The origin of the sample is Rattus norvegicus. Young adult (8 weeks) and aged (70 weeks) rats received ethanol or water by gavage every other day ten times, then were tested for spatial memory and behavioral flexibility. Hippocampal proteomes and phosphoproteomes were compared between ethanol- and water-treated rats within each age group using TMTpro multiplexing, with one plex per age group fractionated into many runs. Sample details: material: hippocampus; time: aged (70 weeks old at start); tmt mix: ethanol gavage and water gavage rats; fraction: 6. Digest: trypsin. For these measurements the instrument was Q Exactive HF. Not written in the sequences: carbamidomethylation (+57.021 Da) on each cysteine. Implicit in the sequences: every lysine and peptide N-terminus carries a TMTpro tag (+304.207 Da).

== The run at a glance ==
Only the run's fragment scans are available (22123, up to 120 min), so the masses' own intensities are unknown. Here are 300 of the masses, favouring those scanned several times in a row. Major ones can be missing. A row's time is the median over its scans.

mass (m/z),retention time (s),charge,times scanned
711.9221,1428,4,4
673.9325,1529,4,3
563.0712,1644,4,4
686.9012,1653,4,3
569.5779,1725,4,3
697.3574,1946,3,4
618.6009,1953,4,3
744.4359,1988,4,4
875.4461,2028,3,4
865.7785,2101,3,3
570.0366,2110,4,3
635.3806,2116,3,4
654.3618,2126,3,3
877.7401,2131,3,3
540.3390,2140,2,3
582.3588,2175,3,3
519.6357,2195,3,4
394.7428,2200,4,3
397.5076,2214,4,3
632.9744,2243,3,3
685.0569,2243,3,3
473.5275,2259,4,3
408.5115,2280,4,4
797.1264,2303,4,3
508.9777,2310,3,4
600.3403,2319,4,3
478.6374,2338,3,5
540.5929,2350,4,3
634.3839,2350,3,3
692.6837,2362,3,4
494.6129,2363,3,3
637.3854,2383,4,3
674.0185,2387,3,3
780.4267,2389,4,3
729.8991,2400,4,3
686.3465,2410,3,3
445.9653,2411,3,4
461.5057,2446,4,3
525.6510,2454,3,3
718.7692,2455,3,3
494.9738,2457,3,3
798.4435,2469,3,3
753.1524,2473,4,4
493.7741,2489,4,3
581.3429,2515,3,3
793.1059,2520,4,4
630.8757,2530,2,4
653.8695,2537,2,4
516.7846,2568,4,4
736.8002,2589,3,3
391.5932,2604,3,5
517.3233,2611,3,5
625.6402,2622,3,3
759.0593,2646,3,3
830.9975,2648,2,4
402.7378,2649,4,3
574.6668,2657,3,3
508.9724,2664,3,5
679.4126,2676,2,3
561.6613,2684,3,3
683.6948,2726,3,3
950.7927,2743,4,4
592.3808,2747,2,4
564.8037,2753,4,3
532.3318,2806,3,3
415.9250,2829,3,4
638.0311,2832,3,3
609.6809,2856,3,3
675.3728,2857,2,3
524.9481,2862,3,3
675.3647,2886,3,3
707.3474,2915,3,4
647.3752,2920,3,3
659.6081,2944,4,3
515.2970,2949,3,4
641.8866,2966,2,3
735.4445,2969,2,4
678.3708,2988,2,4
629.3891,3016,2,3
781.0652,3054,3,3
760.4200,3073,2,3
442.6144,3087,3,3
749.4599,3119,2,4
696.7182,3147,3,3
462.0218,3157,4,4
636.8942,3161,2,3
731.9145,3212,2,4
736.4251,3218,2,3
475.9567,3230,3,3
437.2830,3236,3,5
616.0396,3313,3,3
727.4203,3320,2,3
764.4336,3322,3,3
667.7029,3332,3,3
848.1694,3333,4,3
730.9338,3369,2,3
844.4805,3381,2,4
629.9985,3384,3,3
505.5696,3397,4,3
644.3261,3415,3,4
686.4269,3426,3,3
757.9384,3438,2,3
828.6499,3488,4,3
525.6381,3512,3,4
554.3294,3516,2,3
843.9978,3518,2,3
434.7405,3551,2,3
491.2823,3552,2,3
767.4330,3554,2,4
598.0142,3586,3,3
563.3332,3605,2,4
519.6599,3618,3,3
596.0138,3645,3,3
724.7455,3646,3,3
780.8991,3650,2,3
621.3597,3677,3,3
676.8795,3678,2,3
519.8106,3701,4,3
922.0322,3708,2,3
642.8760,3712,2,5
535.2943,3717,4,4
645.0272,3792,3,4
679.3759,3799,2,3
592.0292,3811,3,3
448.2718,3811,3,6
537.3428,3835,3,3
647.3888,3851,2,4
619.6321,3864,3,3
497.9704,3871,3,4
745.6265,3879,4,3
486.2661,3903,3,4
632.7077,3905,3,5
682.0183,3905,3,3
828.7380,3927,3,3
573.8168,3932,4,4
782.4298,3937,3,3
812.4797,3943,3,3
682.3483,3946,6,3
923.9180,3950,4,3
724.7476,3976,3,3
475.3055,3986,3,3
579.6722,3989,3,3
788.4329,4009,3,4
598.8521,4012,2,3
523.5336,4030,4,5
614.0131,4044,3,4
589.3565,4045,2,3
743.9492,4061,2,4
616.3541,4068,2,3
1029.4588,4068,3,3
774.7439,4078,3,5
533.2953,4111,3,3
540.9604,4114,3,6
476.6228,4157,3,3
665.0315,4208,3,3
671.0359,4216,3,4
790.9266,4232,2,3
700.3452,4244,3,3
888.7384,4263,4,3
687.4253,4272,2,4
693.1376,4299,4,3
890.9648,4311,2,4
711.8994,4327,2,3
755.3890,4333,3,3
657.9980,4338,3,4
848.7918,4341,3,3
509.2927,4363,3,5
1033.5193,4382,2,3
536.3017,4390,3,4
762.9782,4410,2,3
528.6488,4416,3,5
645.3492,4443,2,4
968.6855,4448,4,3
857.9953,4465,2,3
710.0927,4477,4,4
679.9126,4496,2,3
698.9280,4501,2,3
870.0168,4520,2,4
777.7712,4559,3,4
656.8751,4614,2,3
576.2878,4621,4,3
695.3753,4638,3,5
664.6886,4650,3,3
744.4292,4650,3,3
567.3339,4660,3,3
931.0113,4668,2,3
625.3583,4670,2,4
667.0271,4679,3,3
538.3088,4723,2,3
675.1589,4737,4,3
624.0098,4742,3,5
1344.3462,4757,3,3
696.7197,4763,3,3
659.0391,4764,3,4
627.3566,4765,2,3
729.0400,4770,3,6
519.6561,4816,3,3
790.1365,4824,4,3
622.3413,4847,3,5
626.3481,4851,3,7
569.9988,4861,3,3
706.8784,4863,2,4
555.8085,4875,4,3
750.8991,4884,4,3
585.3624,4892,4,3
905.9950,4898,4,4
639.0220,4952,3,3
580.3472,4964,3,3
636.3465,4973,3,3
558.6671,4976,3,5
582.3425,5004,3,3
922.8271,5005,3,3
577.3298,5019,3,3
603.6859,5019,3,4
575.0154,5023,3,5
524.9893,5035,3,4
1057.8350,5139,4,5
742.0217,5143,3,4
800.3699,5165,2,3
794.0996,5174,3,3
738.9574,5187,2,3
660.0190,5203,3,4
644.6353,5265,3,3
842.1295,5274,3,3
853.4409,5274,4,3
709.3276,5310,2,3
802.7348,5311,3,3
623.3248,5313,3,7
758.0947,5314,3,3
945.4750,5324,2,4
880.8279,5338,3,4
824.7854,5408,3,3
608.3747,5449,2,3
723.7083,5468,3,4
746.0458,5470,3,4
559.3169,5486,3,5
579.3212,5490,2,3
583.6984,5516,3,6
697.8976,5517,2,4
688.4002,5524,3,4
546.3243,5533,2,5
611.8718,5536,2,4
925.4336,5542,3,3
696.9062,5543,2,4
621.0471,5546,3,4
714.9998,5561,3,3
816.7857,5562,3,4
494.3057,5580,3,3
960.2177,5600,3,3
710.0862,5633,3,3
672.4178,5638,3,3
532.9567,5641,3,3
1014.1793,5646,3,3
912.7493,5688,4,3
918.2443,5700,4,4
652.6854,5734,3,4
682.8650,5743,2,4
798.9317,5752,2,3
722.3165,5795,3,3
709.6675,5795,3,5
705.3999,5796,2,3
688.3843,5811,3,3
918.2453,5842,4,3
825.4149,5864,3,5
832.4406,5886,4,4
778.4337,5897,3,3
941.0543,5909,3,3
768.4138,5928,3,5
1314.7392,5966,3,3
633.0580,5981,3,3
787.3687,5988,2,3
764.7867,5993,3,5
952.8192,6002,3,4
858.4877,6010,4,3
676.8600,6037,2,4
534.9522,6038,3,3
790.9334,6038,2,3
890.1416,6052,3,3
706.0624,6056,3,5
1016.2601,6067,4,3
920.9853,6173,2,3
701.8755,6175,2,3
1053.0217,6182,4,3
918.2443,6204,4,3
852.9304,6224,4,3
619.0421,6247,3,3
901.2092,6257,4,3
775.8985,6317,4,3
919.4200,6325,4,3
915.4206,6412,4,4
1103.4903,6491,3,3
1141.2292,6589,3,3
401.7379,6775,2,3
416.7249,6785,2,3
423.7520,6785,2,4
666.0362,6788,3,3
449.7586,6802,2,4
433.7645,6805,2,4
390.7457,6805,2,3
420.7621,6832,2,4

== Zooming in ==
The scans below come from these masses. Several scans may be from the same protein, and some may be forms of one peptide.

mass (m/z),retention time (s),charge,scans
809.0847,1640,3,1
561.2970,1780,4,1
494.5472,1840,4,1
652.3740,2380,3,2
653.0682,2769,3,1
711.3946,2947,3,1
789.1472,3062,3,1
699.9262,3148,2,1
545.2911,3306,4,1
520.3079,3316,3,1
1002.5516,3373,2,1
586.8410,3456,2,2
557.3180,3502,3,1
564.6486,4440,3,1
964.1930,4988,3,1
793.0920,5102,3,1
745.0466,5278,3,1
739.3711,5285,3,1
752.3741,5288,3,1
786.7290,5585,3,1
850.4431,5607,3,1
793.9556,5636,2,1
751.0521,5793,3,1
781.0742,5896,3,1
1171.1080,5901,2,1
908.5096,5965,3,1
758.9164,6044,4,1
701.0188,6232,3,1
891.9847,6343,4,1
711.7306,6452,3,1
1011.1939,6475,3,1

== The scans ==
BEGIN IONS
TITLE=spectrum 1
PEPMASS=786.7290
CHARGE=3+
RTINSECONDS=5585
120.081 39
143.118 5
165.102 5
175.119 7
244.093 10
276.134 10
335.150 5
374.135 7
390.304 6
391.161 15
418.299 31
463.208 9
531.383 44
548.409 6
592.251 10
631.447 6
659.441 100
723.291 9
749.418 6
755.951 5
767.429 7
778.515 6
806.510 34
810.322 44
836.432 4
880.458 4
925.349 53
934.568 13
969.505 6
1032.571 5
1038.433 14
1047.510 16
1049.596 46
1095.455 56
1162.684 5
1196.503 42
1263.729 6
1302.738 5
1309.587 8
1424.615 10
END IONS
Fragment annotation: 175.119 y(1), 335.150 y(2), 463.208 y(3), 592.251 y(4), 723.291 y(5), 810.322 y(6), 925.349 y(7), 1038.433 y(8), 1095.455 y(9), 1196.503 y(10), 1309.587 y(11), 1424.615 y(12), 418.299 b(1), 531.383 b(2), 659.441 b(3), 806.510 b(4), 934.568 b(5), 1049.596 b(6), 1162.684 b(7), 1263.729 b(8), 1032.571 b(6)-NH3, 1302.738 b(9)-H2O, 390.304 a(1), 631.447 a(3), 778.515 a(4), 244.093 int. QD, 276.134 int. QF, 391.161 int. FQD, 120.081 imm. F
Top candidate: LLQFQDLTGIDSMEQCR 99%
Source protein: FAS-associated factor 2 (rCG_24095, A6KAX8)

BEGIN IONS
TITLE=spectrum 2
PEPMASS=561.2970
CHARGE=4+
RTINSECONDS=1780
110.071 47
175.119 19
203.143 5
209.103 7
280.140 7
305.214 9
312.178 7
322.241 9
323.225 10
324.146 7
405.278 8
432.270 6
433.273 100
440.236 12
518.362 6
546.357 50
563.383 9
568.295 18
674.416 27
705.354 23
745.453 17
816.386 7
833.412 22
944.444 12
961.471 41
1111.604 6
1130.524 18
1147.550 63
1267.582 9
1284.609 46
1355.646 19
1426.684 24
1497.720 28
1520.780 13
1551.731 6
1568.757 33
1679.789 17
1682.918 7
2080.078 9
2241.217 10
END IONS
Fragment annotation: 175.119 y(1), 312.178 y(2), 440.236 y(3), 568.295 y(4), 705.354 y(5), 833.412 y(6), 961.471 y(7), 1147.550 y(8), 1284.609 y(9), 1355.646 y(10), 1426.684 y(11), 1497.720 y(12), 1568.757 y(13), 433.273 b(1), 546.357 b(2), 674.416 b(3), 745.453 b(4), 816.386 y(6)-NH3, 944.444 y(7)-NH3, 1130.524 y(8)-NH3, 1267.582 y(9)-NH3, 1551.731 y(13)-NH3, 1679.789 y(14)-NH3, 1520.780 b(11)-NH3, 405.278 a(1), 518.362 a(2), 209.103 int. AH, 280.140 int. AAH, 324.146 int. HW, 110.071 imm. H, 305.214 whole tag
Top candidate: QLQAAAAHWQQHQQHR 99%
Source protein: YLP motif-containing protein 1 (Ylpm1, P0CB49)

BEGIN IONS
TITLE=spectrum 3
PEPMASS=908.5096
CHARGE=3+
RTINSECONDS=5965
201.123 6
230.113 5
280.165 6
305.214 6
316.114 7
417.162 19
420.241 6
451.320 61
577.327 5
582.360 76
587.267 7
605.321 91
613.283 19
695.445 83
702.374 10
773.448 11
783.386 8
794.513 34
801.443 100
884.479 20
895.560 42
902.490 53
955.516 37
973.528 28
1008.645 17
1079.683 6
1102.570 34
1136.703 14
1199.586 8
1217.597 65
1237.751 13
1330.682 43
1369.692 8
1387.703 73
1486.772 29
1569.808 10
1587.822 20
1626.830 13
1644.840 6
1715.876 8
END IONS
Fragment annotation: 451.320 y(1), 582.360 y(2), 695.445 y(3), 794.513 y(4), 895.560 y(5), 1008.645 y(6), 1079.683 y(7), 1136.703 y(8), 1237.751 y(9), 420.241 b(1), 605.321 b(3), 702.374 b(4), 801.443 b(5), 902.490 b(6), 973.528 b(7), 1102.570 b(8), 1217.597 b(9), 1330.682 b(10), 1387.703 b(11), 1486.772 b(12), 1587.822 b(13), 1644.840 b(14), 1715.876 b(15), 884.479 b(6)-H2O, 955.516 b(7)-H2O, 1199.586 b(9)-H2O, 1369.692 b(11)-H2O, 1569.808 b(13)-H2O, 1626.830 b(14)-H2O, 577.327 a(3), 773.448 a(5), 201.123 int. VT, 230.113 int. TGA, 316.114 int. AED, 417.162 int. TAED, 613.283 int. PVTAED, 305.214 whole tag
Top candidate: DGQPVTAEDLGVTGALTVLMK 99%
Source protein: Monofunctional C1-tetrahydrofolate synthase, mitochondrial (Mthfd1l, B2GUZ3)

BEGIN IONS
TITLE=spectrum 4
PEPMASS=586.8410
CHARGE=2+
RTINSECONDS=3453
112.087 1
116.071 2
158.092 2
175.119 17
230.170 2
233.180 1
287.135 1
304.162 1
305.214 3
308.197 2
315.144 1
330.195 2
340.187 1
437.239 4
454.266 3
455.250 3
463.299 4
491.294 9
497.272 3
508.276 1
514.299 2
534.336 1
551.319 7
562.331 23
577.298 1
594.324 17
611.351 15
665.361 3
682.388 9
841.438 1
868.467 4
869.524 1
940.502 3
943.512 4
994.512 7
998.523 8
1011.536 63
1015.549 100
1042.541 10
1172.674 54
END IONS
Fragment annotation: 175.119 y(1), 304.162 y(2), 514.299 y(4), 611.351 y(5), 682.388 y(6), 491.294 b(1), 562.331 b(2), 869.524 b(5), 158.092 y(1)-NH3, 287.135 y(2)-NH3, 497.272 y(4)-NH3, 594.324 y(5)-NH3, 665.361 y(6)-NH3, 463.299 a(1), 534.336 a(2), 1172.674 precursor, 308.197 int. PPL, 340.187 int. PLE, 437.239 int. PPLE, 112.087 imm. R-NH3, 305.214 whole tag
Top candidate: WAPPLER 99%
Source protein: Vesicular glutamate transporter 1 (Slc17a7, Q62634) (or a close relative)

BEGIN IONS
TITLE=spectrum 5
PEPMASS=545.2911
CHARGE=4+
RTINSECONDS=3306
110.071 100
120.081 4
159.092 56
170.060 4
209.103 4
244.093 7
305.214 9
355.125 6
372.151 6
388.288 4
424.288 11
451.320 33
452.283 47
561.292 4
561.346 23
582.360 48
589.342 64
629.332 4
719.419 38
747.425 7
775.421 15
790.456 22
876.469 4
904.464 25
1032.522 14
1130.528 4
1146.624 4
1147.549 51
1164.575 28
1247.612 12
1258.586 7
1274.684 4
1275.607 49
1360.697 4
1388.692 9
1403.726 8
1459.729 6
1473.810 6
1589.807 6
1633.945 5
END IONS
Fragment annotation: 451.320 y(1), 582.360 y(2), 719.419 y(3), 790.456 y(4), 1146.624 y(7), 1274.684 y(8), 1403.726 y(9), 1589.807 y(10), 452.283 b(1), 589.342 b(2), 775.421 b(3), 904.464 b(4), 1032.522 b(5), 1147.549 b(6), 1275.607 b(7), 1388.692 b(8), 1459.729 b(9), 629.332 y(8)-NH3++, 1130.528 b(6)-NH3, 1258.586 b(7)-NH3, 424.288 a(1), 561.346 a(2), 747.425 a(3), 876.469 a(4), 1247.612 a(7), 1360.697 a(8), 209.103 int. AH, 244.093 int. QD, 372.151 int. QDQ, 110.071 imm. H, 120.081 imm. F, 159.092 imm. W, 305.214 whole tag
Top candidate: FHWEQDQIAHMK 99%
Source protein: ATP binding cassette subfamily F member 2 (Abcf2, A0A096MIV5)

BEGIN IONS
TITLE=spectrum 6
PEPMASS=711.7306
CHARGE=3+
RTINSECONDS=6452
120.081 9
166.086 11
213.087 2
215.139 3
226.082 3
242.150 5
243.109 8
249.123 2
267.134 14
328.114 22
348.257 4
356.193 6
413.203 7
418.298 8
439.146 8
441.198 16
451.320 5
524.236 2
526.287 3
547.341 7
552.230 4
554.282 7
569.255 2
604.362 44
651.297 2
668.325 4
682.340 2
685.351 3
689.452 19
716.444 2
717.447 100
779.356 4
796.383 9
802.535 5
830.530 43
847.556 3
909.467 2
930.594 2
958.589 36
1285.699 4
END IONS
Fragment annotation: 166.086 y(1), 267.134 y(2), 418.298 b(1), 547.341 b(2), 604.362 b(3), 717.447 b(4), 830.530 b(5), 958.589 b(6), 1285.699 b(9), 249.123 y(2)-H2O, 689.452 a(4), 802.535 a(5), 930.594 a(6), 213.087 int. PD, 215.139 int. LT, 242.150 int. IQ, 243.109 int. NQ, 328.114 int. PDD, 356.193 int. INQ, 441.198 int. PDDL, 554.282 int. PDDLI, 668.325 int. PDDLIN, 120.081 imm. F
Top candidate: LEGLIQPDDLINQLTF 99%
Source protein: FAS-associated factor 2 (rCG_24095, A6KAX8)

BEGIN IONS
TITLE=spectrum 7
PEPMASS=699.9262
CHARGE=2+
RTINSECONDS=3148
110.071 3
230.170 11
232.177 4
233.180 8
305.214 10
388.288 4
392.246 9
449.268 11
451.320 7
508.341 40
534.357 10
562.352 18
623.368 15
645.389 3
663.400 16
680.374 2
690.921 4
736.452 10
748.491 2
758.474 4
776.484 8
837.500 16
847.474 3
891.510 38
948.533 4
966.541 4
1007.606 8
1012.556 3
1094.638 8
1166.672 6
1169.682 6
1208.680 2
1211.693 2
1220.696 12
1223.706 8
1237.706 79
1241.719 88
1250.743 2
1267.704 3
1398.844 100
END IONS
Fragment annotation: 451.320 y(1), 508.341 y(2), 623.368 y(3), 736.452 y(4), 837.500 y(5), 1007.606 y(7), 392.246 b(1), 449.268 b(2), 562.352 b(3), 663.400 b(4), 776.484 b(5), 891.510 b(6), 948.533 b(7), 645.389 b(4)-H2O, 758.474 b(5)-H2O, 534.357 a(3), 748.491 a(5), 690.921 precursor-H2O++, 1398.844 precursor, 305.214 whole tag
Top candidate: SGITLDGK 99%
Source protein: Monofunctional C1-tetrahydrofolate synthase, mitochondrial (Mthfd1l, B2GUZ3)

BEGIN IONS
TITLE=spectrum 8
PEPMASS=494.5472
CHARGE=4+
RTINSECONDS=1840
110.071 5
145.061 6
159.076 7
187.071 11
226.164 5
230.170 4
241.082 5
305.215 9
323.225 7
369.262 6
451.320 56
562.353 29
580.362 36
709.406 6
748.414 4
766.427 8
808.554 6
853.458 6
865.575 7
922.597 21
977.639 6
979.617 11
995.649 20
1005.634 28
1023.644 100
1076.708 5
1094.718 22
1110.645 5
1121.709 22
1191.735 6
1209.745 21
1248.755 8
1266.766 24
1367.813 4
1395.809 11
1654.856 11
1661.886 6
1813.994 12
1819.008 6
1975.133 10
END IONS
Fragment annotation: 451.320 y(1), 226.164 y(1)++, 580.362 y(2), 709.406 y(3), 766.427 y(4), 853.458 y(5), 369.262 b(1)++, 808.554 b(2), 865.575 b(3), 922.597 b(4), 1023.644 b(5), 1209.745 b(7), 1266.766 b(8), 1395.809 b(9), 562.353 y(2)-H2O, 748.414 y(4)-H2O, 1005.634 b(5)-H2O, 1191.735 b(7)-H2O, 1248.755 b(8)-H2O, 995.649 a(5), 1367.813 a(9), 145.061 int. SG, 159.076 int. GT, 187.071 int. GE, 305.215 whole tag
Top candidate: KAGGTVSGEEK 99%
Source protein: Acylamino-acid-releasing enzyme (Apeh, P13676)

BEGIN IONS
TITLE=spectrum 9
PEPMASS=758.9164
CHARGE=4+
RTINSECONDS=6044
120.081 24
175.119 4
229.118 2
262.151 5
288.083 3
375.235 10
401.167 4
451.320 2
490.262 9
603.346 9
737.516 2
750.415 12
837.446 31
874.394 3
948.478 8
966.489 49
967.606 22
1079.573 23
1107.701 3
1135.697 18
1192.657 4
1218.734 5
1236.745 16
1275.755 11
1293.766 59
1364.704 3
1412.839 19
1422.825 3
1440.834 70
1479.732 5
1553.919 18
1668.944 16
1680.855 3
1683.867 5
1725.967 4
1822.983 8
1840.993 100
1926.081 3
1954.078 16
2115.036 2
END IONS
Fragment annotation: 175.119 y(1), 262.151 y(2), 375.235 y(3), 490.262 y(4), 603.346 y(5), 750.415 y(6), 837.446 y(7), 966.489 y(8), 1079.573 y(9), 1192.657 y(10), 1364.704 y(12), 1479.732 y(13), 737.516 b(1), 967.606 b(3), 1135.697 b(5), 1236.745 b(6), 1293.766 b(7), 1440.834 b(8), 1553.919 b(9), 1668.944 b(10), 1725.967 b(11), 1840.993 b(12), 1954.078 b(13), 948.478 y(8)-H2O, 1218.734 b(6)-H2O, 1275.755 b(7)-H2O, 1422.825 b(8)-H2O, 1822.983 b(12)-H2O, 1107.701 a(5), 1412.839 a(8), 1926.081 a(13), 229.118 int. ID, 288.083 int. DGD, 401.167 int. IDGD, 120.081 imm. F
Top candidate: KTEPATGFIDGDLIESFLDISR 99%
Source protein: DNA damage-binding protein 1 (Ddb1, Q9ESW0)

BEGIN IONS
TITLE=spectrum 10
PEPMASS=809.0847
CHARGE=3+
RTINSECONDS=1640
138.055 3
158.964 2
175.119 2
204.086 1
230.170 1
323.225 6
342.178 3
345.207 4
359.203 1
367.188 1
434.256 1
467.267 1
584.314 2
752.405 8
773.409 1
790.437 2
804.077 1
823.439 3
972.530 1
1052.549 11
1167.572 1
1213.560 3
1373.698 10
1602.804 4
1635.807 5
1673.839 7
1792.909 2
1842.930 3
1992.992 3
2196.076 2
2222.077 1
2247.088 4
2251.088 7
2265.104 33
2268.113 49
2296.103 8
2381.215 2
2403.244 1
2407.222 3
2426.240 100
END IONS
Fragment annotation: 175.119 y(1), 359.203 y(3), 584.314 y(5), 752.405 y(7), 823.439 y(8), 1052.549 y(10), 1167.572 y(11), 1635.807 y(17), 434.256 b(1), 790.437 b(4), 1373.698 b(11), 1602.804 b(13), 1673.839 b(14), 342.178 y(3)-NH3, 773.409 b(4)-NH3
Top candidate: EAERPAAGTADTQAPAPQPSR 90%
Source protein: Protein CUSTOS (Custos, Q5I034)

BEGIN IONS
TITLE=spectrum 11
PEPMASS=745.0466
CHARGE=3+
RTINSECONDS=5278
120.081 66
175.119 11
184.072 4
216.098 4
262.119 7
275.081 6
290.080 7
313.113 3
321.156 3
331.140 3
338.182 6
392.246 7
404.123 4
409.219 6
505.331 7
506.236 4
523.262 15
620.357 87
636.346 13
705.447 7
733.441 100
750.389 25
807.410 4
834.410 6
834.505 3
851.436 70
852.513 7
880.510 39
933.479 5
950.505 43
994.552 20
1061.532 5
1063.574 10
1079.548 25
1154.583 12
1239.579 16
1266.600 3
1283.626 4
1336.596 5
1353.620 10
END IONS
Fragment annotation: 175.119 y(1), 338.182 y(2), 409.219 y(3), 523.262 y(4), 636.346 y(5), 750.389 y(6), 851.436 y(7), 950.505 y(8), 1079.548 y(9), 1239.579 y(10), 1353.620 y(11), 392.246 b(1), 505.331 b(2), 620.357 b(3), 733.441 b(4), 880.510 b(5), 994.552 b(6), 1154.583 b(7), 1283.626 b(8), 321.156 y(2)-NH3, 506.236 y(4)-NH3, 834.410 y(7)-NH3, 933.479 y(8)-NH3, 1061.532 y(9)-H2O, 1336.596 y(11)-NH3, 1266.600 b(8)-NH3, 705.447 a(4), 852.513 a(5), 216.098 int. TN, 262.119 int. FN, 275.081 int. NC, 290.080 int. CE, 404.123 int. NCE, 120.081 imm. F
Top candidate: SLDLFNCEVTNLNAYR 99%
Source protein: Acidic leucine-rich nuclear phosphoprotein 32 family member A (Anp32a, P49911)

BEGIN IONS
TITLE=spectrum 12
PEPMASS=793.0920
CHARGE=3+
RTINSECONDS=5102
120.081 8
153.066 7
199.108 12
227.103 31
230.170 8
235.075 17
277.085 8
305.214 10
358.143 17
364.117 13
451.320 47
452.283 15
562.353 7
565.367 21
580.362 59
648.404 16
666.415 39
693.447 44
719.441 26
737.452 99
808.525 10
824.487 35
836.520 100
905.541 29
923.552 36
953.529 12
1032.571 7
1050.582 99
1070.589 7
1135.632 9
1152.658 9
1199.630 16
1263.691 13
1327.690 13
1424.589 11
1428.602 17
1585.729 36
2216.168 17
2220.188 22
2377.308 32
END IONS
Fragment annotation: 451.320 y(1), 580.362 y(2), 693.447 y(3), 824.487 y(4), 953.529 y(5), 1050.582 y(6), 452.283 b(1), 565.367 b(2), 666.415 b(3), 737.452 b(4), 836.520 b(5), 923.552 b(6), 1070.589 b(7), 1199.630 b(8), 1327.690 b(9), 562.353 y(2)-H2O, 1032.571 y(6)-H2O, 648.404 b(3)-H2O, 719.441 b(4)-H2O, 905.541 b(6)-H2O, 1135.632 b(8)-CH4SO, 1263.691 b(9)-CH4SO, 808.525 a(5), 199.108 int. PE-CO, 227.103 int. PE, 235.075 int. SM[Oxidation], 277.085 int. M[Oxidation]E, 358.143 int. PEM, 364.117 int. SM[Oxidation]E, 120.081 imm. F, 305.214 whole tag
Top candidate: FLTAVSM[Oxidation]EQPEMLEK 99%
Source protein: Glutathione S-transferase kappa 1 (Gstk1, P24473)

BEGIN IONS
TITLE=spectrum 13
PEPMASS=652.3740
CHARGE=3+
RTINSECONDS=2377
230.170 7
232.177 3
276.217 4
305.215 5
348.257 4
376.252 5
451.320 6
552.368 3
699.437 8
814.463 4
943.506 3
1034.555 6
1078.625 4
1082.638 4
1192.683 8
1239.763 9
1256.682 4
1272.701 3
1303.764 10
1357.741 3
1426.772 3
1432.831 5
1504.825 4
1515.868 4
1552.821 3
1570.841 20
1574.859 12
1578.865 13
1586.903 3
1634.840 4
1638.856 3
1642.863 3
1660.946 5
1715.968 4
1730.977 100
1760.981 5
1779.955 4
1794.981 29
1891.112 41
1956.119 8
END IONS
Fragment annotation: 451.320 y(1), 552.368 y(2), 699.437 y(3), 814.463 y(4), 943.506 y(5), 1432.831 y(7), 376.252 b(1), 1256.682 b(6), 1515.868 y(8)-CH4SO, 1192.683 b(6)-CH4SO, 348.257 a(1), 305.215 whole tag
Top candidate: AM[Oxidation]GKEDFTK 90%
Source protein: Dihydropyrimidinase-related protein 5 (Dpysl5, Q9JHU0)

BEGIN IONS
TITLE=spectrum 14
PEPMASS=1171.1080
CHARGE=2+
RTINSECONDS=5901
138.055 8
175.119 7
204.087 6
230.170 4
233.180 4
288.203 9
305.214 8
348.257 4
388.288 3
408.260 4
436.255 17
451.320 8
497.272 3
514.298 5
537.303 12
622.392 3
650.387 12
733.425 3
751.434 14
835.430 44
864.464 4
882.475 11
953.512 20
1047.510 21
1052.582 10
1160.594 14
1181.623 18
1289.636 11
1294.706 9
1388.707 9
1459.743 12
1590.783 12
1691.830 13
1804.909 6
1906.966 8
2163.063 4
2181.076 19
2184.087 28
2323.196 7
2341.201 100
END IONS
Fragment annotation: 175.119 y(1), 288.203 y(2), 514.298 y(4), 835.430 y(7), 1047.510 y(9), 1160.594 y(10), 1289.636 y(11), 1388.707 y(12), 1459.743 y(13), 1590.783 y(14), 1691.830 y(15), 1804.909 y(16), 436.255 b(1), 537.303 b(2), 650.387 b(3), 751.434 b(4), 882.475 b(5), 953.512 b(6), 1052.582 b(7), 1181.623 b(8), 1294.706 b(9), 497.272 y(4)-NH3, 733.425 b(4)-H2O, 864.464 b(5)-H2O, 1906.966 b(15)-H2O, 408.260 a(1), 622.392 a(3), 2341.201 precursor, 305.214 whole tag
Top candidate: MTLTMAVELPDSFSPELR 99%
Source protein: Beta-adrenergic receptor kinase 1 (Grk2, P26817)

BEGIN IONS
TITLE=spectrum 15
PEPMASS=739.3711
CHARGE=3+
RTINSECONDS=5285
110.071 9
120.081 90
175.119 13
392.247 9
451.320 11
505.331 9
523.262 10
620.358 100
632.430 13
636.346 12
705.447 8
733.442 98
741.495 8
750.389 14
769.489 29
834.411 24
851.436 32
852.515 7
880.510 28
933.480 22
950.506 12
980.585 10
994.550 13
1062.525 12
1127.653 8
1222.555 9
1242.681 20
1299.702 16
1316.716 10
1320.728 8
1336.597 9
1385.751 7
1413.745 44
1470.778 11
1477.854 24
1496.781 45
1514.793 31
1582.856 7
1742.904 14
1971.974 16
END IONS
Fragment annotation: no ion series assigned
Top candidate: not identified

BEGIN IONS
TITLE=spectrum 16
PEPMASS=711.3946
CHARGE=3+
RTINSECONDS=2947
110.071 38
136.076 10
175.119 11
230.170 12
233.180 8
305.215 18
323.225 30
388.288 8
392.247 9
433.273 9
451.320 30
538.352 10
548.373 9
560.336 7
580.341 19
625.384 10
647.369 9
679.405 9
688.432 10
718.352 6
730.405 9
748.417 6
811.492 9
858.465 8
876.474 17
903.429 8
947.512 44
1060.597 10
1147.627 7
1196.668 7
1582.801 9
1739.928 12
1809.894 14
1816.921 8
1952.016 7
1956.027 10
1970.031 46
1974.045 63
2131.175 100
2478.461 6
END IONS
Fragment annotation: 451.320 y(1), 538.352 y(2), 625.384 y(3), 811.492 y(5), 560.336 b(3), 647.369 b(4), 748.417 b(5), 876.474 b(6), 947.512 b(7), 1060.597 b(8), 1147.627 b(9), 730.405 b(5)-H2O, 858.465 b(6)-H2O, 305.215 whole tag
Top candidate: PSASTQALSSSVSSSK 99%
Source protein: DNA damage-binding protein 1 (Ddb1, Q9ESW0)

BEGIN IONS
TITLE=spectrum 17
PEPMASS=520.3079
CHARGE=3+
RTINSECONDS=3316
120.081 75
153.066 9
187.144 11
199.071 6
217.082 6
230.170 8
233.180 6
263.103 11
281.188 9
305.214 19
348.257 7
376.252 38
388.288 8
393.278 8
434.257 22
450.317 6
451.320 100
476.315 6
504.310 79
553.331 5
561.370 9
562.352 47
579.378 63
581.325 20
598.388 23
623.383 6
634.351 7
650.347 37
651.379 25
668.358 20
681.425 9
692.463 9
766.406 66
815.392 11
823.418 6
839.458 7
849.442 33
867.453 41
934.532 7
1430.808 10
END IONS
Fragment annotation: 451.320 y(1), 579.378 y(2), 692.463 y(3), 376.252 b(1), 504.310 b(2), 651.379 b(3), 766.406 b(4), 867.453 b(5), 561.370 y(2)-H2O, 562.352 y(2)-NH3, 634.351 b(3)-NH3, 849.442 b(5)-H2O, 348.257 a(1), 476.315 a(2), 623.383 a(3), 839.458 a(5), 199.071 int. DT-H2O, 217.082 int. DT, 263.103 int. FD, 120.081 imm. F, 305.214 whole tag
Top candidate: AQFDTLQK 99%
Source protein: Tyrosine-protein kinase Yes (Yes1, F1LM93)

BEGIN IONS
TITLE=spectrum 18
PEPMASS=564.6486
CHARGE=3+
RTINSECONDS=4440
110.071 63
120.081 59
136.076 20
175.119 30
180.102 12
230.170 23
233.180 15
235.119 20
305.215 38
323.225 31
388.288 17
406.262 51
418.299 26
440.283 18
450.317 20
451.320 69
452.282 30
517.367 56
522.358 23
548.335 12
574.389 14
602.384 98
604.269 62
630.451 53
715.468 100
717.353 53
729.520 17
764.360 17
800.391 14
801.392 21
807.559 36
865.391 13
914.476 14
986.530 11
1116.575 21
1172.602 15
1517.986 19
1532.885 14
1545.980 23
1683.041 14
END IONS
Fragment annotation: 175.119 y(1), 604.269 y(5), 717.353 y(6), 406.262 b(1), 602.384 b(3), 715.468 b(4), 800.391 y(7)-CH4SO, 1172.602 y(10)-NH3, 574.389 a(3), 305.215 whole tag
Top candidate: TPVLLM[Oxidation]LGQEDR 99%
Source protein: Acylamino-acid-releasing enzyme (Apeh, P13676)

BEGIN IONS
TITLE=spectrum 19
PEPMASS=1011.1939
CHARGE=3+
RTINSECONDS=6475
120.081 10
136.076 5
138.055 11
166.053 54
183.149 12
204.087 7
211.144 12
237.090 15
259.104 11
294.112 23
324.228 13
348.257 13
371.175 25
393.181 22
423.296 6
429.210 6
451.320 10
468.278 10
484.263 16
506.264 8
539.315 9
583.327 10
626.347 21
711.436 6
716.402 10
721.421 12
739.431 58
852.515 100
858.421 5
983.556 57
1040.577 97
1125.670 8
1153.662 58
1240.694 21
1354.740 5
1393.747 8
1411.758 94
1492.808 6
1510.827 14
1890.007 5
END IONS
Fragment annotation: 166.053 y(1), 237.090 y(2), 294.112 y(3), 393.181 y(4), 506.264 y(5), 716.402 y(7), 468.278 b(1), 539.315 b(2), 626.347 b(3), 739.431 b(4), 852.515 b(5), 983.556 b(6), 1040.577 b(7), 1153.662 b(8), 1240.694 b(9), 1354.740 b(10), 1411.758 b(11), 1510.827 b(12), 721.421 b(4)-H2O, 1393.747 b(11)-H2O, 1492.808 b(12)-H2O, 711.436 a(4), 1125.670 a(8), 183.149 int. PI-CO, 211.144 int. PI, 259.104 int. SNG, 324.228 int. PII, 371.175 int. CPI, 423.296 int. PIIV, 484.263 int. CPII, 136.076 imm. Y
Top candidate: YASILMGISNGVGTLSGMVCPIIVGAM[Oxidation] 98%
Source protein: Vesicular glutamate transporter 1 (Slc17a7, Q62634) (or a close relative)

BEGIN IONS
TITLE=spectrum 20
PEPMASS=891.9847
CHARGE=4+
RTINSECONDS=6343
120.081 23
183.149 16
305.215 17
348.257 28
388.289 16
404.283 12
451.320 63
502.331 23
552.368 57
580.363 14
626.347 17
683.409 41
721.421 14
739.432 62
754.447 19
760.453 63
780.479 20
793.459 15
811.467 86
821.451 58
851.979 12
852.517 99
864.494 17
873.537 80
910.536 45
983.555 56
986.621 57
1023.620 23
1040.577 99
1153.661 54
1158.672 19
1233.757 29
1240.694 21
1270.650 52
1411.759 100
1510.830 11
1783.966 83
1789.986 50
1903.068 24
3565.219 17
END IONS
Compared with scan 19, the neutral mass is about 533.35 Da heavier. Recurring here: scan 19's b(4), b(5), b(6), b(7), b(8), b(9), b(11) and b(12).
Fragment annotation: 451.320 y(1), 552.368 y(2), 683.409 y(3), 754.447 y(4), 811.467 y(5), 910.536 y(6), 1023.620 y(7), 1233.757 y(9), 626.347 b(3), 739.432 b(4), 852.517 b(5), 983.555 b(6), 1040.577 b(7), 1153.661 b(8), 1240.694 b(9), 1411.759 b(11), 1510.830 b(12), 793.459 y(5)-H2O, 721.421 b(4)-H2O, 305.215 whole tag
Top candidate: YASILMGISNGVGTLSGM[Oxidation]VCPIIVGAMTK 65%; or YASILMGISNGVGTLSGM[Oxidation]VCPLIVGAMTK 35%
Mass alone cannot separate the I and L versions.
Source protein: Vesicular glutamate transporter 1 (Slc17a7, Q62634) (or a close relative)

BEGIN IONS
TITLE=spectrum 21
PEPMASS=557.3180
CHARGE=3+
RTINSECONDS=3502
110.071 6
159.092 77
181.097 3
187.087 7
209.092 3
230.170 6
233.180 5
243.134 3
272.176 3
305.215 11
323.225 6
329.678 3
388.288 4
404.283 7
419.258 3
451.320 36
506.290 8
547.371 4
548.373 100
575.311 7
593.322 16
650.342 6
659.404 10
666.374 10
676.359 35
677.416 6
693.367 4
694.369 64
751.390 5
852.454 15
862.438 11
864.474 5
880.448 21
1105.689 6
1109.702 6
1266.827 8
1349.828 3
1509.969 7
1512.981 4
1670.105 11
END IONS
Fragment annotation: 451.320 y(1), 548.373 y(2), 677.416 y(3), 419.258 b(2), 506.290 b(3), 593.322 b(4), 694.369 b(5), 880.448 b(6), 659.404 y(3)-H2O, 575.311 b(4)-H2O, 676.359 b(5)-H2O, 862.438 b(6)-H2O, 666.374 a(5), 852.454 a(6), 243.134 int. LE, 159.092 imm. W, 305.215 whole tag
Top candidate: GGSSTWLEPK 99%
Source protein: Rab11 family-interacting protein 5 (Rab11fip5, A0A0G2K1W1)

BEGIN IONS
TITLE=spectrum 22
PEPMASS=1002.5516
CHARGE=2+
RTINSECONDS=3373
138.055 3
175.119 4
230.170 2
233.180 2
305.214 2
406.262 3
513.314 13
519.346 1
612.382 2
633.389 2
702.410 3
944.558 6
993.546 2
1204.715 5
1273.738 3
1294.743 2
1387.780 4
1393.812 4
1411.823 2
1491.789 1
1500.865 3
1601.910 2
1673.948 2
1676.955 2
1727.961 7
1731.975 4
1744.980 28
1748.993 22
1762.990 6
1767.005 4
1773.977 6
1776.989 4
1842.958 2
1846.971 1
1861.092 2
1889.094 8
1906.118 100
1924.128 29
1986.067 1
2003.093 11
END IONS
Fragment annotation: 175.119 y(1), 513.314 y(4), 612.382 y(5), 1204.715 y(7), 406.262 b(1), 519.346 b(2), 633.389 b(3), 1491.789 b(7), 1273.738 y(8)-H3PO4, 1387.780 y(9)-H3PO4, 1500.865 y(10)-H3PO4, 702.410 b(4)-H3PO4, 1294.743 b(6)-H3PO4, 1393.812 b(7)-H3PO4, 993.546 precursor-H2O++, 305.214 whole tag
Top candidate: TLNS[Phospho]CKVPQIR 99%
Source protein: Ras-specific guanine nucleotide-releasing factor 2 (Rasgrf2, Q99JE4)

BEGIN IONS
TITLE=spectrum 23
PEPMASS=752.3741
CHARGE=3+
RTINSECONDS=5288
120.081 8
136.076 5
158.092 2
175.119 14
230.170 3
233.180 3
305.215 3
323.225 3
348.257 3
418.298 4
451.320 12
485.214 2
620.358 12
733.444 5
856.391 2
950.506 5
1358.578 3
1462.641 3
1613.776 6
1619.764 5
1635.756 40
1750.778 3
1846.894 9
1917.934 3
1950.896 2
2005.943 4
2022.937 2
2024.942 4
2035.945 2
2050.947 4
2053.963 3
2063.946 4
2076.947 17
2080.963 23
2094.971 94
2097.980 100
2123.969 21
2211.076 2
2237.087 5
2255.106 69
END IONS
Relative to scan 11, this peptide measures about 21.98 Da heavier. The peaks in common include that scan's b(3), b(4), y(1) and y(8).
Fragment annotation: 175.119 y(1), 950.506 y(8), 1635.756 y(13), 1750.778 y(14), 620.358 b(3), 733.444 b(4), 1619.764 b(11), 1846.894 b(13), 1917.934 b(14), 158.092 y(1)-NH3, 1358.578 y(11)-NH3, 2255.106 precursor, 120.081 imm. F, 136.076 imm. Y, 305.215 whole tag
Top candidate: SLDLFNCEVTNLNAYR + a sodium ion in place of a proton (+21.982 Da) (site open) 90%
Source protein: Acidic leucine-rich nuclear phosphoprotein 32 family member A (Anp32a, P49911)

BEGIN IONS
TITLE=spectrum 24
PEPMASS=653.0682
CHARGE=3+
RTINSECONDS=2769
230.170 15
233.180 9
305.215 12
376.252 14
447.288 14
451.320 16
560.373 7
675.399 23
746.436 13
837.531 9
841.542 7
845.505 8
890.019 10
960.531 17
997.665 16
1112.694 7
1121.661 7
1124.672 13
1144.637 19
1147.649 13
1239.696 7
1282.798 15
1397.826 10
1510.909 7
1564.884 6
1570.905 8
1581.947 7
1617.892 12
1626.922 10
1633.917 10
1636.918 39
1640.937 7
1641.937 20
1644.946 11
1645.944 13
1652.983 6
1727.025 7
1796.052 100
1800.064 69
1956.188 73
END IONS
Fragment annotation: 451.320 y(1), 997.665 y(3), 1112.694 y(4), 1282.798 y(6), 1397.826 y(7), 1510.909 y(8), 1581.947 y(9), 376.252 b(1), 447.288 b(2), 560.373 b(3), 675.399 b(4), 746.436 b(5), 845.505 b(6), 960.531 b(7), 305.215 whole tag
Top candidate: AAIDAVDNKK 99%
Source protein: Ankyrin repeat and IBR domain-containing protein 1 (Ankib1, D4A731)

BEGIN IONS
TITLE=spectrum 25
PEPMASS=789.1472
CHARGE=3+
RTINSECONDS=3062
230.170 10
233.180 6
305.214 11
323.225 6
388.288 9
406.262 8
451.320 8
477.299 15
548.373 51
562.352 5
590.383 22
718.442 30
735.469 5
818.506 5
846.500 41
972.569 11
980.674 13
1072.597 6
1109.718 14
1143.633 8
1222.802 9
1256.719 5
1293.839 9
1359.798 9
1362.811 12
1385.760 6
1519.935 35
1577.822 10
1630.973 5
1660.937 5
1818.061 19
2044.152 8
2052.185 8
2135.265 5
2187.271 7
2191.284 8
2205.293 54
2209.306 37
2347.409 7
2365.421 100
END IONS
Fragment annotation: 451.320 y(1), 548.373 y(2), 980.674 y(3), 1109.718 y(4), 1222.802 y(5), 1293.839 y(6), 1519.935 y(8), 406.262 b(1), 477.299 b(2), 590.383 b(3), 718.442 b(4), 846.500 b(5), 1072.597 b(7), 1143.633 b(8), 1256.719 b(9), 1385.760 b(10), 1818.061 b(11), 1630.973 y(9)-NH3, 818.506 a(5), 2365.421 precursor, 562.352 int. EK, 972.569 int. PEAIEK, 305.214 whole tag
Top candidate: TALQQPEAIEKPK 99%
Source protein: Dual specificity calcium/calmodulin-dependent 3',5'-cyclic nucleotide phosphodiesterase 1C (Pde1c, Q63421)

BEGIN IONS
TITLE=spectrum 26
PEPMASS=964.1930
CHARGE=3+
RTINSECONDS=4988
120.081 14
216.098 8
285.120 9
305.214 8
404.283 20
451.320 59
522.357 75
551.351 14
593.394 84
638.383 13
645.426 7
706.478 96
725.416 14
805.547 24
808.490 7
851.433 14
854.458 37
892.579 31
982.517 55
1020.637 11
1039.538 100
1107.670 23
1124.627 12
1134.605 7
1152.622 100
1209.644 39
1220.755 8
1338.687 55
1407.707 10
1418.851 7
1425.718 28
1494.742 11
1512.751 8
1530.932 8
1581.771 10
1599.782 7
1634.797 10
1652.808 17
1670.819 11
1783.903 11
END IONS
Fragment annotation: 451.320 y(1), 522.357 y(2), 593.394 y(3), 706.478 y(4), 805.547 y(5), 892.579 y(6), 1020.637 y(7), 1107.670 y(8), 1220.755 y(9), 404.283 b(1), 551.351 b(2), 638.383 b(3), 725.416 b(4), 854.458 b(5), 982.517 b(6), 1039.538 b(7), 1152.622 b(8), 1209.644 b(9), 1338.687 b(10), 1425.718 b(11), 1512.751 b(12), 1599.782 b(13), 1670.819 b(14), 1783.903 b(15), 1134.605 b(8)-H2O, 1407.707 b(11)-H2O, 1494.742 b(12)-H2O, 1581.771 b(13)-H2O, 1652.808 b(14)-H2O, 1124.627 a(8), 216.098 int. SQ, 120.081 imm. F, 305.214 whole tag
Top candidate: VFSSEQGLGESSSALSQSVIAAK 99%
Source protein: YLP motif-containing protein 1 (Ylpm1, P0CB49)

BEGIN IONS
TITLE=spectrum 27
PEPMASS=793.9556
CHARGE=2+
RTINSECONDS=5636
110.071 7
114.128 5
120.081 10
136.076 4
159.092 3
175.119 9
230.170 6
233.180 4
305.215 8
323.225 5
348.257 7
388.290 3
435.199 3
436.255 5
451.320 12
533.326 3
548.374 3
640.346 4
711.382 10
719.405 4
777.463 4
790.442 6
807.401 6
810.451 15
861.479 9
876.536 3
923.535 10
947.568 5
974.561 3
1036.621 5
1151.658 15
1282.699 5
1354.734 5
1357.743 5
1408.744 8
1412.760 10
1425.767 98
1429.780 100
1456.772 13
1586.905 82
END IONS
Fragment annotation: 175.119 y(1), 777.463 y(6), 876.536 y(7), 947.568 y(8), 1151.658 y(10), 436.255 b(1), 640.346 b(3), 711.382 b(4), 810.451 b(5), 923.535 b(6), 1036.621 b(7), 435.199 y(3)-NH3, 1586.905 precursor, 120.081 imm. F, 136.076 imm. Y, 305.215 whole tag
Top candidate: MGFAVLLVNYR 99%
Source protein: Acylamino-acid-releasing enzyme (Apeh, P13676)

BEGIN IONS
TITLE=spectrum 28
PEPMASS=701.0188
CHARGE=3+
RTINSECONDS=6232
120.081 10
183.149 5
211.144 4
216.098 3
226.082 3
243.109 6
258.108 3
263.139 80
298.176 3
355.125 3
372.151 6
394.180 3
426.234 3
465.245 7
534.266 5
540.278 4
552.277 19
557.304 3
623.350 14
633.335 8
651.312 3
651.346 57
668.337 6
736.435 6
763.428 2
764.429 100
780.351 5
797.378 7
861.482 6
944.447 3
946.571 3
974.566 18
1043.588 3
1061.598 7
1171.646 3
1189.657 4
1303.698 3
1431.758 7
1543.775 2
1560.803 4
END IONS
Fragment annotation: 263.139 y(2), 394.180 y(3), 465.245 b(1), 552.277 b(2), 651.346 b(3), 764.429 b(4), 861.482 b(5), 974.566 b(6), 1061.598 b(7), 1189.657 b(8), 1303.698 b(9), 1431.758 b(10), 1560.803 b(11), 534.266 b(2)-H2O, 633.335 b(3)-H2O, 1043.588 b(7)-H2O, 1171.646 b(8)-H2O, 1543.775 b(11)-NH3, 623.350 a(3), 736.435 a(4), 946.571 a(6), 183.149 int. LP-CO, 211.144 int. LP, 216.098 int. SQ, 243.109 int. QN, 258.108 int. QE, 298.176 int. PLS, 372.151 int. NQE, 426.234 int. PLSQ, 540.278 int. PLSQN, 668.337 int. PLSQNQ, 120.081 imm. F
Top candidate: CSVLPLSQNQEFMPF 99%
Source protein: Glycine--tRNA ligase (Gars1, Q5I0G4)

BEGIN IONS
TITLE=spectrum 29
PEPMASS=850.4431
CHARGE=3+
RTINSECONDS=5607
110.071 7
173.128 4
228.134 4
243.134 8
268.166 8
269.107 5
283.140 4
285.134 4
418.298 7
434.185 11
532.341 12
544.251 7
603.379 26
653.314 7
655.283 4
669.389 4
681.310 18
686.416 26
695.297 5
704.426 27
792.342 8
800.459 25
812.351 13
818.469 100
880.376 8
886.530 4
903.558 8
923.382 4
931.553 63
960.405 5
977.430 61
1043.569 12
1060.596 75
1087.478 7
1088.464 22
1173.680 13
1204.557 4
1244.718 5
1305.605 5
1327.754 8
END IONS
Fragment annotation: 434.185 y(3), 695.297 y(5), 880.376 y(7), 977.430 y(8), 1204.557 y(10), 1305.605 y(11), 418.298 b(1), 532.341 b(2), 603.379 b(3), 704.426 b(4), 818.469 b(5), 931.553 b(6), 1060.596 b(7), 1173.680 b(8), 1244.718 b(9), 960.405 y(8)-NH3, 1088.464 y(9)-NH3, 686.416 b(4)-H2O, 800.459 b(5)-H2O, 1043.569 b(7)-NH3, 1327.754 b(10)-H2O, 903.558 a(6), 228.134 int. NI, 243.134 int. IE, 269.107 int. HM, 283.140 int. QPG, 285.134 int. FH, 544.251 int. PGQNF, 681.310 int. PGQNFH, 110.071 imm. H
Top candidate: LNATNIELATVQPGQNFHMF 99%
Source protein: Proteasome subunit alpha type-5 (Psma5, P34064)

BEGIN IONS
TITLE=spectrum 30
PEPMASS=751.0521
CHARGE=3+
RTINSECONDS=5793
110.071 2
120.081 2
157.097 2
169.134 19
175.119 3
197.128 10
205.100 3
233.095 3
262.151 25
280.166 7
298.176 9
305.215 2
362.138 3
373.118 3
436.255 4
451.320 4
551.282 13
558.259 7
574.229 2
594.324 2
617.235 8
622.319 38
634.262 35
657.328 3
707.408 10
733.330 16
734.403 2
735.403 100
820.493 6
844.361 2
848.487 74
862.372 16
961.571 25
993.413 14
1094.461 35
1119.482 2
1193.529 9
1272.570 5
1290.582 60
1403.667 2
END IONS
Fragment annotation: 175.119 y(1), 262.151 y(2), 634.262 y(5), 733.330 y(6), 862.372 y(7), 993.413 y(8), 1094.461 y(9), 1193.529 y(10), 1290.582 y(11), 1403.667 y(12), 436.255 b(1), 551.282 b(2), 622.319 b(3), 735.403 b(4), 848.487 b(5), 961.571 b(6), 617.235 y(5)-NH3, 844.361 y(7)-H2O, 1272.570 y(11)-H2O, 594.324 a(3), 707.408 a(4), 820.493 a(5), 169.134 int. PV-CO, 197.128 int. PV, 205.100 int. TM-CO, 233.095 int. TM, 280.166 int. PVT-H2O, 298.176 int. PVT, 362.138 int. TME, 373.118 int. PCD, 558.259 int. PVTME, 657.328 int. PVTMEV, 305.215 whole tag
Top candidate: MDALIIPVTMEVPCDSR 99%
Source protein: Calcium-activated potassium channel subunit alpha-1 (Kcnma1, Q62976)

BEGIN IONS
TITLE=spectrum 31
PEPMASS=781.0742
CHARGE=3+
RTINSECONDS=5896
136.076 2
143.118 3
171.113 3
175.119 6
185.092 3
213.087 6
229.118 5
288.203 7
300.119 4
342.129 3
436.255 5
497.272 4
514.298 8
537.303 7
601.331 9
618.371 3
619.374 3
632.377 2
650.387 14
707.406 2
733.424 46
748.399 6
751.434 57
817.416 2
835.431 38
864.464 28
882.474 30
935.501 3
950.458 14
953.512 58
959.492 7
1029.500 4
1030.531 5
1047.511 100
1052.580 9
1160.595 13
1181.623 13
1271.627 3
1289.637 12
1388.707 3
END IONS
Same neutral mass as scan 14, at another charge and at about the same time. Recurring here: scan 14's y(1), y(2), y(4), y(7), y(9), y(10), y(11) and y(12).
Fragment annotation: 175.119 y(1), 288.203 y(2), 514.298 y(4), 601.331 y(5), 748.399 y(6), 835.431 y(7), 950.458 y(8), 1047.511 y(9), 1160.595 y(10), 1289.637 y(11), 1388.707 y(12), 436.255 b(1), 537.303 b(2), 650.387 b(3), 751.434 b(4), 882.474 b(5), 953.512 b(6), 1052.580 b(7), 1181.623 b(8), 497.272 y(4)-NH3, 817.416 y(7)-H2O, 1029.500 y(9)-H2O, 1271.627 y(11)-H2O, 632.377 b(3)-H2O, 733.424 b(4)-H2O, 864.464 b(5)-H2O, 935.501 b(6)-H2O, 143.118 int. AV-CO, 171.113 int. AV, 185.092 int. SP, 213.087 int. PD, 229.118 int. VE, 300.119 int. PDS
Top candidate: MTLTMAVELPDSFSPELR 99%
Source protein: Beta-adrenergic receptor kinase 1 (Grk2, P26817)

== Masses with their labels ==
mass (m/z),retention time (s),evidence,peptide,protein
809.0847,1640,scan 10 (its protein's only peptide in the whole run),EAERPAAGTADTQAPAPQPSR,Custos (rests on one peptide)
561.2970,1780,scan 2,QLQAAAAHWQQHQQHR,Ylpm1
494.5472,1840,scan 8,KAGGTVSGEEK,Apeh
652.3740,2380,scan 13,AM[Oxidation]GKEDFTK,Dpysl5
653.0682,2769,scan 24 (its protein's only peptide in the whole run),AAIDAVDNKK,Ankib1 (rests on one peptide)
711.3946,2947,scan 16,PSASTQALSSSVSSSK,Ddb1
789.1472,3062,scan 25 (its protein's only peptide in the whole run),TALQQPEAIEKPK,Pde1c (rests on one peptide)
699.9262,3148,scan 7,SGITLDGK,Mthfd1l
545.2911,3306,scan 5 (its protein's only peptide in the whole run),FHWEQDQIAHMK,Abcf2 (rests on one peptide)
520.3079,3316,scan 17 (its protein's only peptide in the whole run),AQFDTLQK,Yes1 (rests on one peptide)
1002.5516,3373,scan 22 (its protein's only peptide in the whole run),TLNS[Phospho]CKVPQIR,Rasgrf2 (rests on one peptide)
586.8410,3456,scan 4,WAPPLER,Slc17a7 (or a close relative)
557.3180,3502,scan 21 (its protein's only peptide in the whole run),GGSSTWLEPK,Rab11fip5 (rests on one peptide)
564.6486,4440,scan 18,TPVLLM[Oxidation]LGQEDR,Apeh
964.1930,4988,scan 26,VFSSEQGLGESSSALSQSVIAAK,Ylpm1
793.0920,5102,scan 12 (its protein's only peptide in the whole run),FLTAVSM[Oxidation]EQPEMLEK,Gstk1 (rests on one peptide)
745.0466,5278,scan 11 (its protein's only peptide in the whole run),SLDLFNCEVTNLNAYR,Anp32a (rests on one peptide)
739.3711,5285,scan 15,unknown,-
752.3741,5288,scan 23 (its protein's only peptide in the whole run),SLDLFNCEVTNLNAYR + a sodium ion in place of a proton (+21.982 Da) (site open),Anp32a (rests on one peptide)
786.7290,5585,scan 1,LLQFQDLTGIDSMEQCR,FAS-associated factor 2 (A6KAX8)
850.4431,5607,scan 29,LNATNIELATVQPGQNFHMF,Psma5
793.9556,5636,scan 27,MGFAVLLVNYR,Apeh
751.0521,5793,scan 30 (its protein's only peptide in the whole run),MDALIIPVTMEVPCDSR,Kcnma1 (rests on one peptide)
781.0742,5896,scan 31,MTLTMAVELPDSFSPELR,Grk2
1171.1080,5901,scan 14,MTLTMAVELPDSFSPELR,Grk2
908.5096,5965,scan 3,DGQPVTAEDLGVTGALTVLMK,Mthfd1l
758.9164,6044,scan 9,KTEPATGFIDGDLIESFLDISR,Ddb1
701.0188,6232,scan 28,CSVLPLSQNQEFMPF,Gars1
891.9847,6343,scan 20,YASILMGISNGVGTLSGM[Oxidation]VCPIIVGAMTK (I or L uncertain),Slc17a7 (or a close relative)
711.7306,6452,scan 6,LEGLIQPDDLINQLTF,FAS-associated factor 2 (A6KAX8)
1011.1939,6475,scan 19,YASILMGISNGVGTLSGMVCPIIVGAM[Oxidation],Slc17a7 (or a close relative)

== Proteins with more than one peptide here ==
- Scans 1 and 6: 2 peptides of FAS-associated factor 2 (rCG_24095, A6KAX8). These scans cover residues 17-33 and 230-245 of its 426 residues.
- Scans 2 and 26: 2 peptides of YLP motif-containing protein 1 (Ylpm1, P0CB49). These scans cover residues 340-355 and 653-675 of its 1376 residues.
- Scans 3 and 7: 2 peptides of Monofunctional C1-tetrahydrofolate synthase, mitochondrial (Mthfd1l, B2GUZ3). These scans cover residues 213-220 and 638-658 of its 977 residues.
- Scans 4, 19 and 20: 3 peptides of Vesicular glutamate transporter 1 (Slc17a7, Q62634). These scans cover residues 197-203 and 433-461 of its 560 residues. Each could also come from a close relative.
- Scans 8, 18 and 27: 3 peptides of Acylamino-acid-releasing enzyme (Apeh, P13676). These scans cover residues 108-118, 528-538 and 665-676 of its 732 residues.
- Scans 9 and 16: 2 peptides of DNA damage-binding protein 1 (Ddb1, Q9ESW0). These scans cover residues 754-769 and 1081-1102 of its 1140 residues.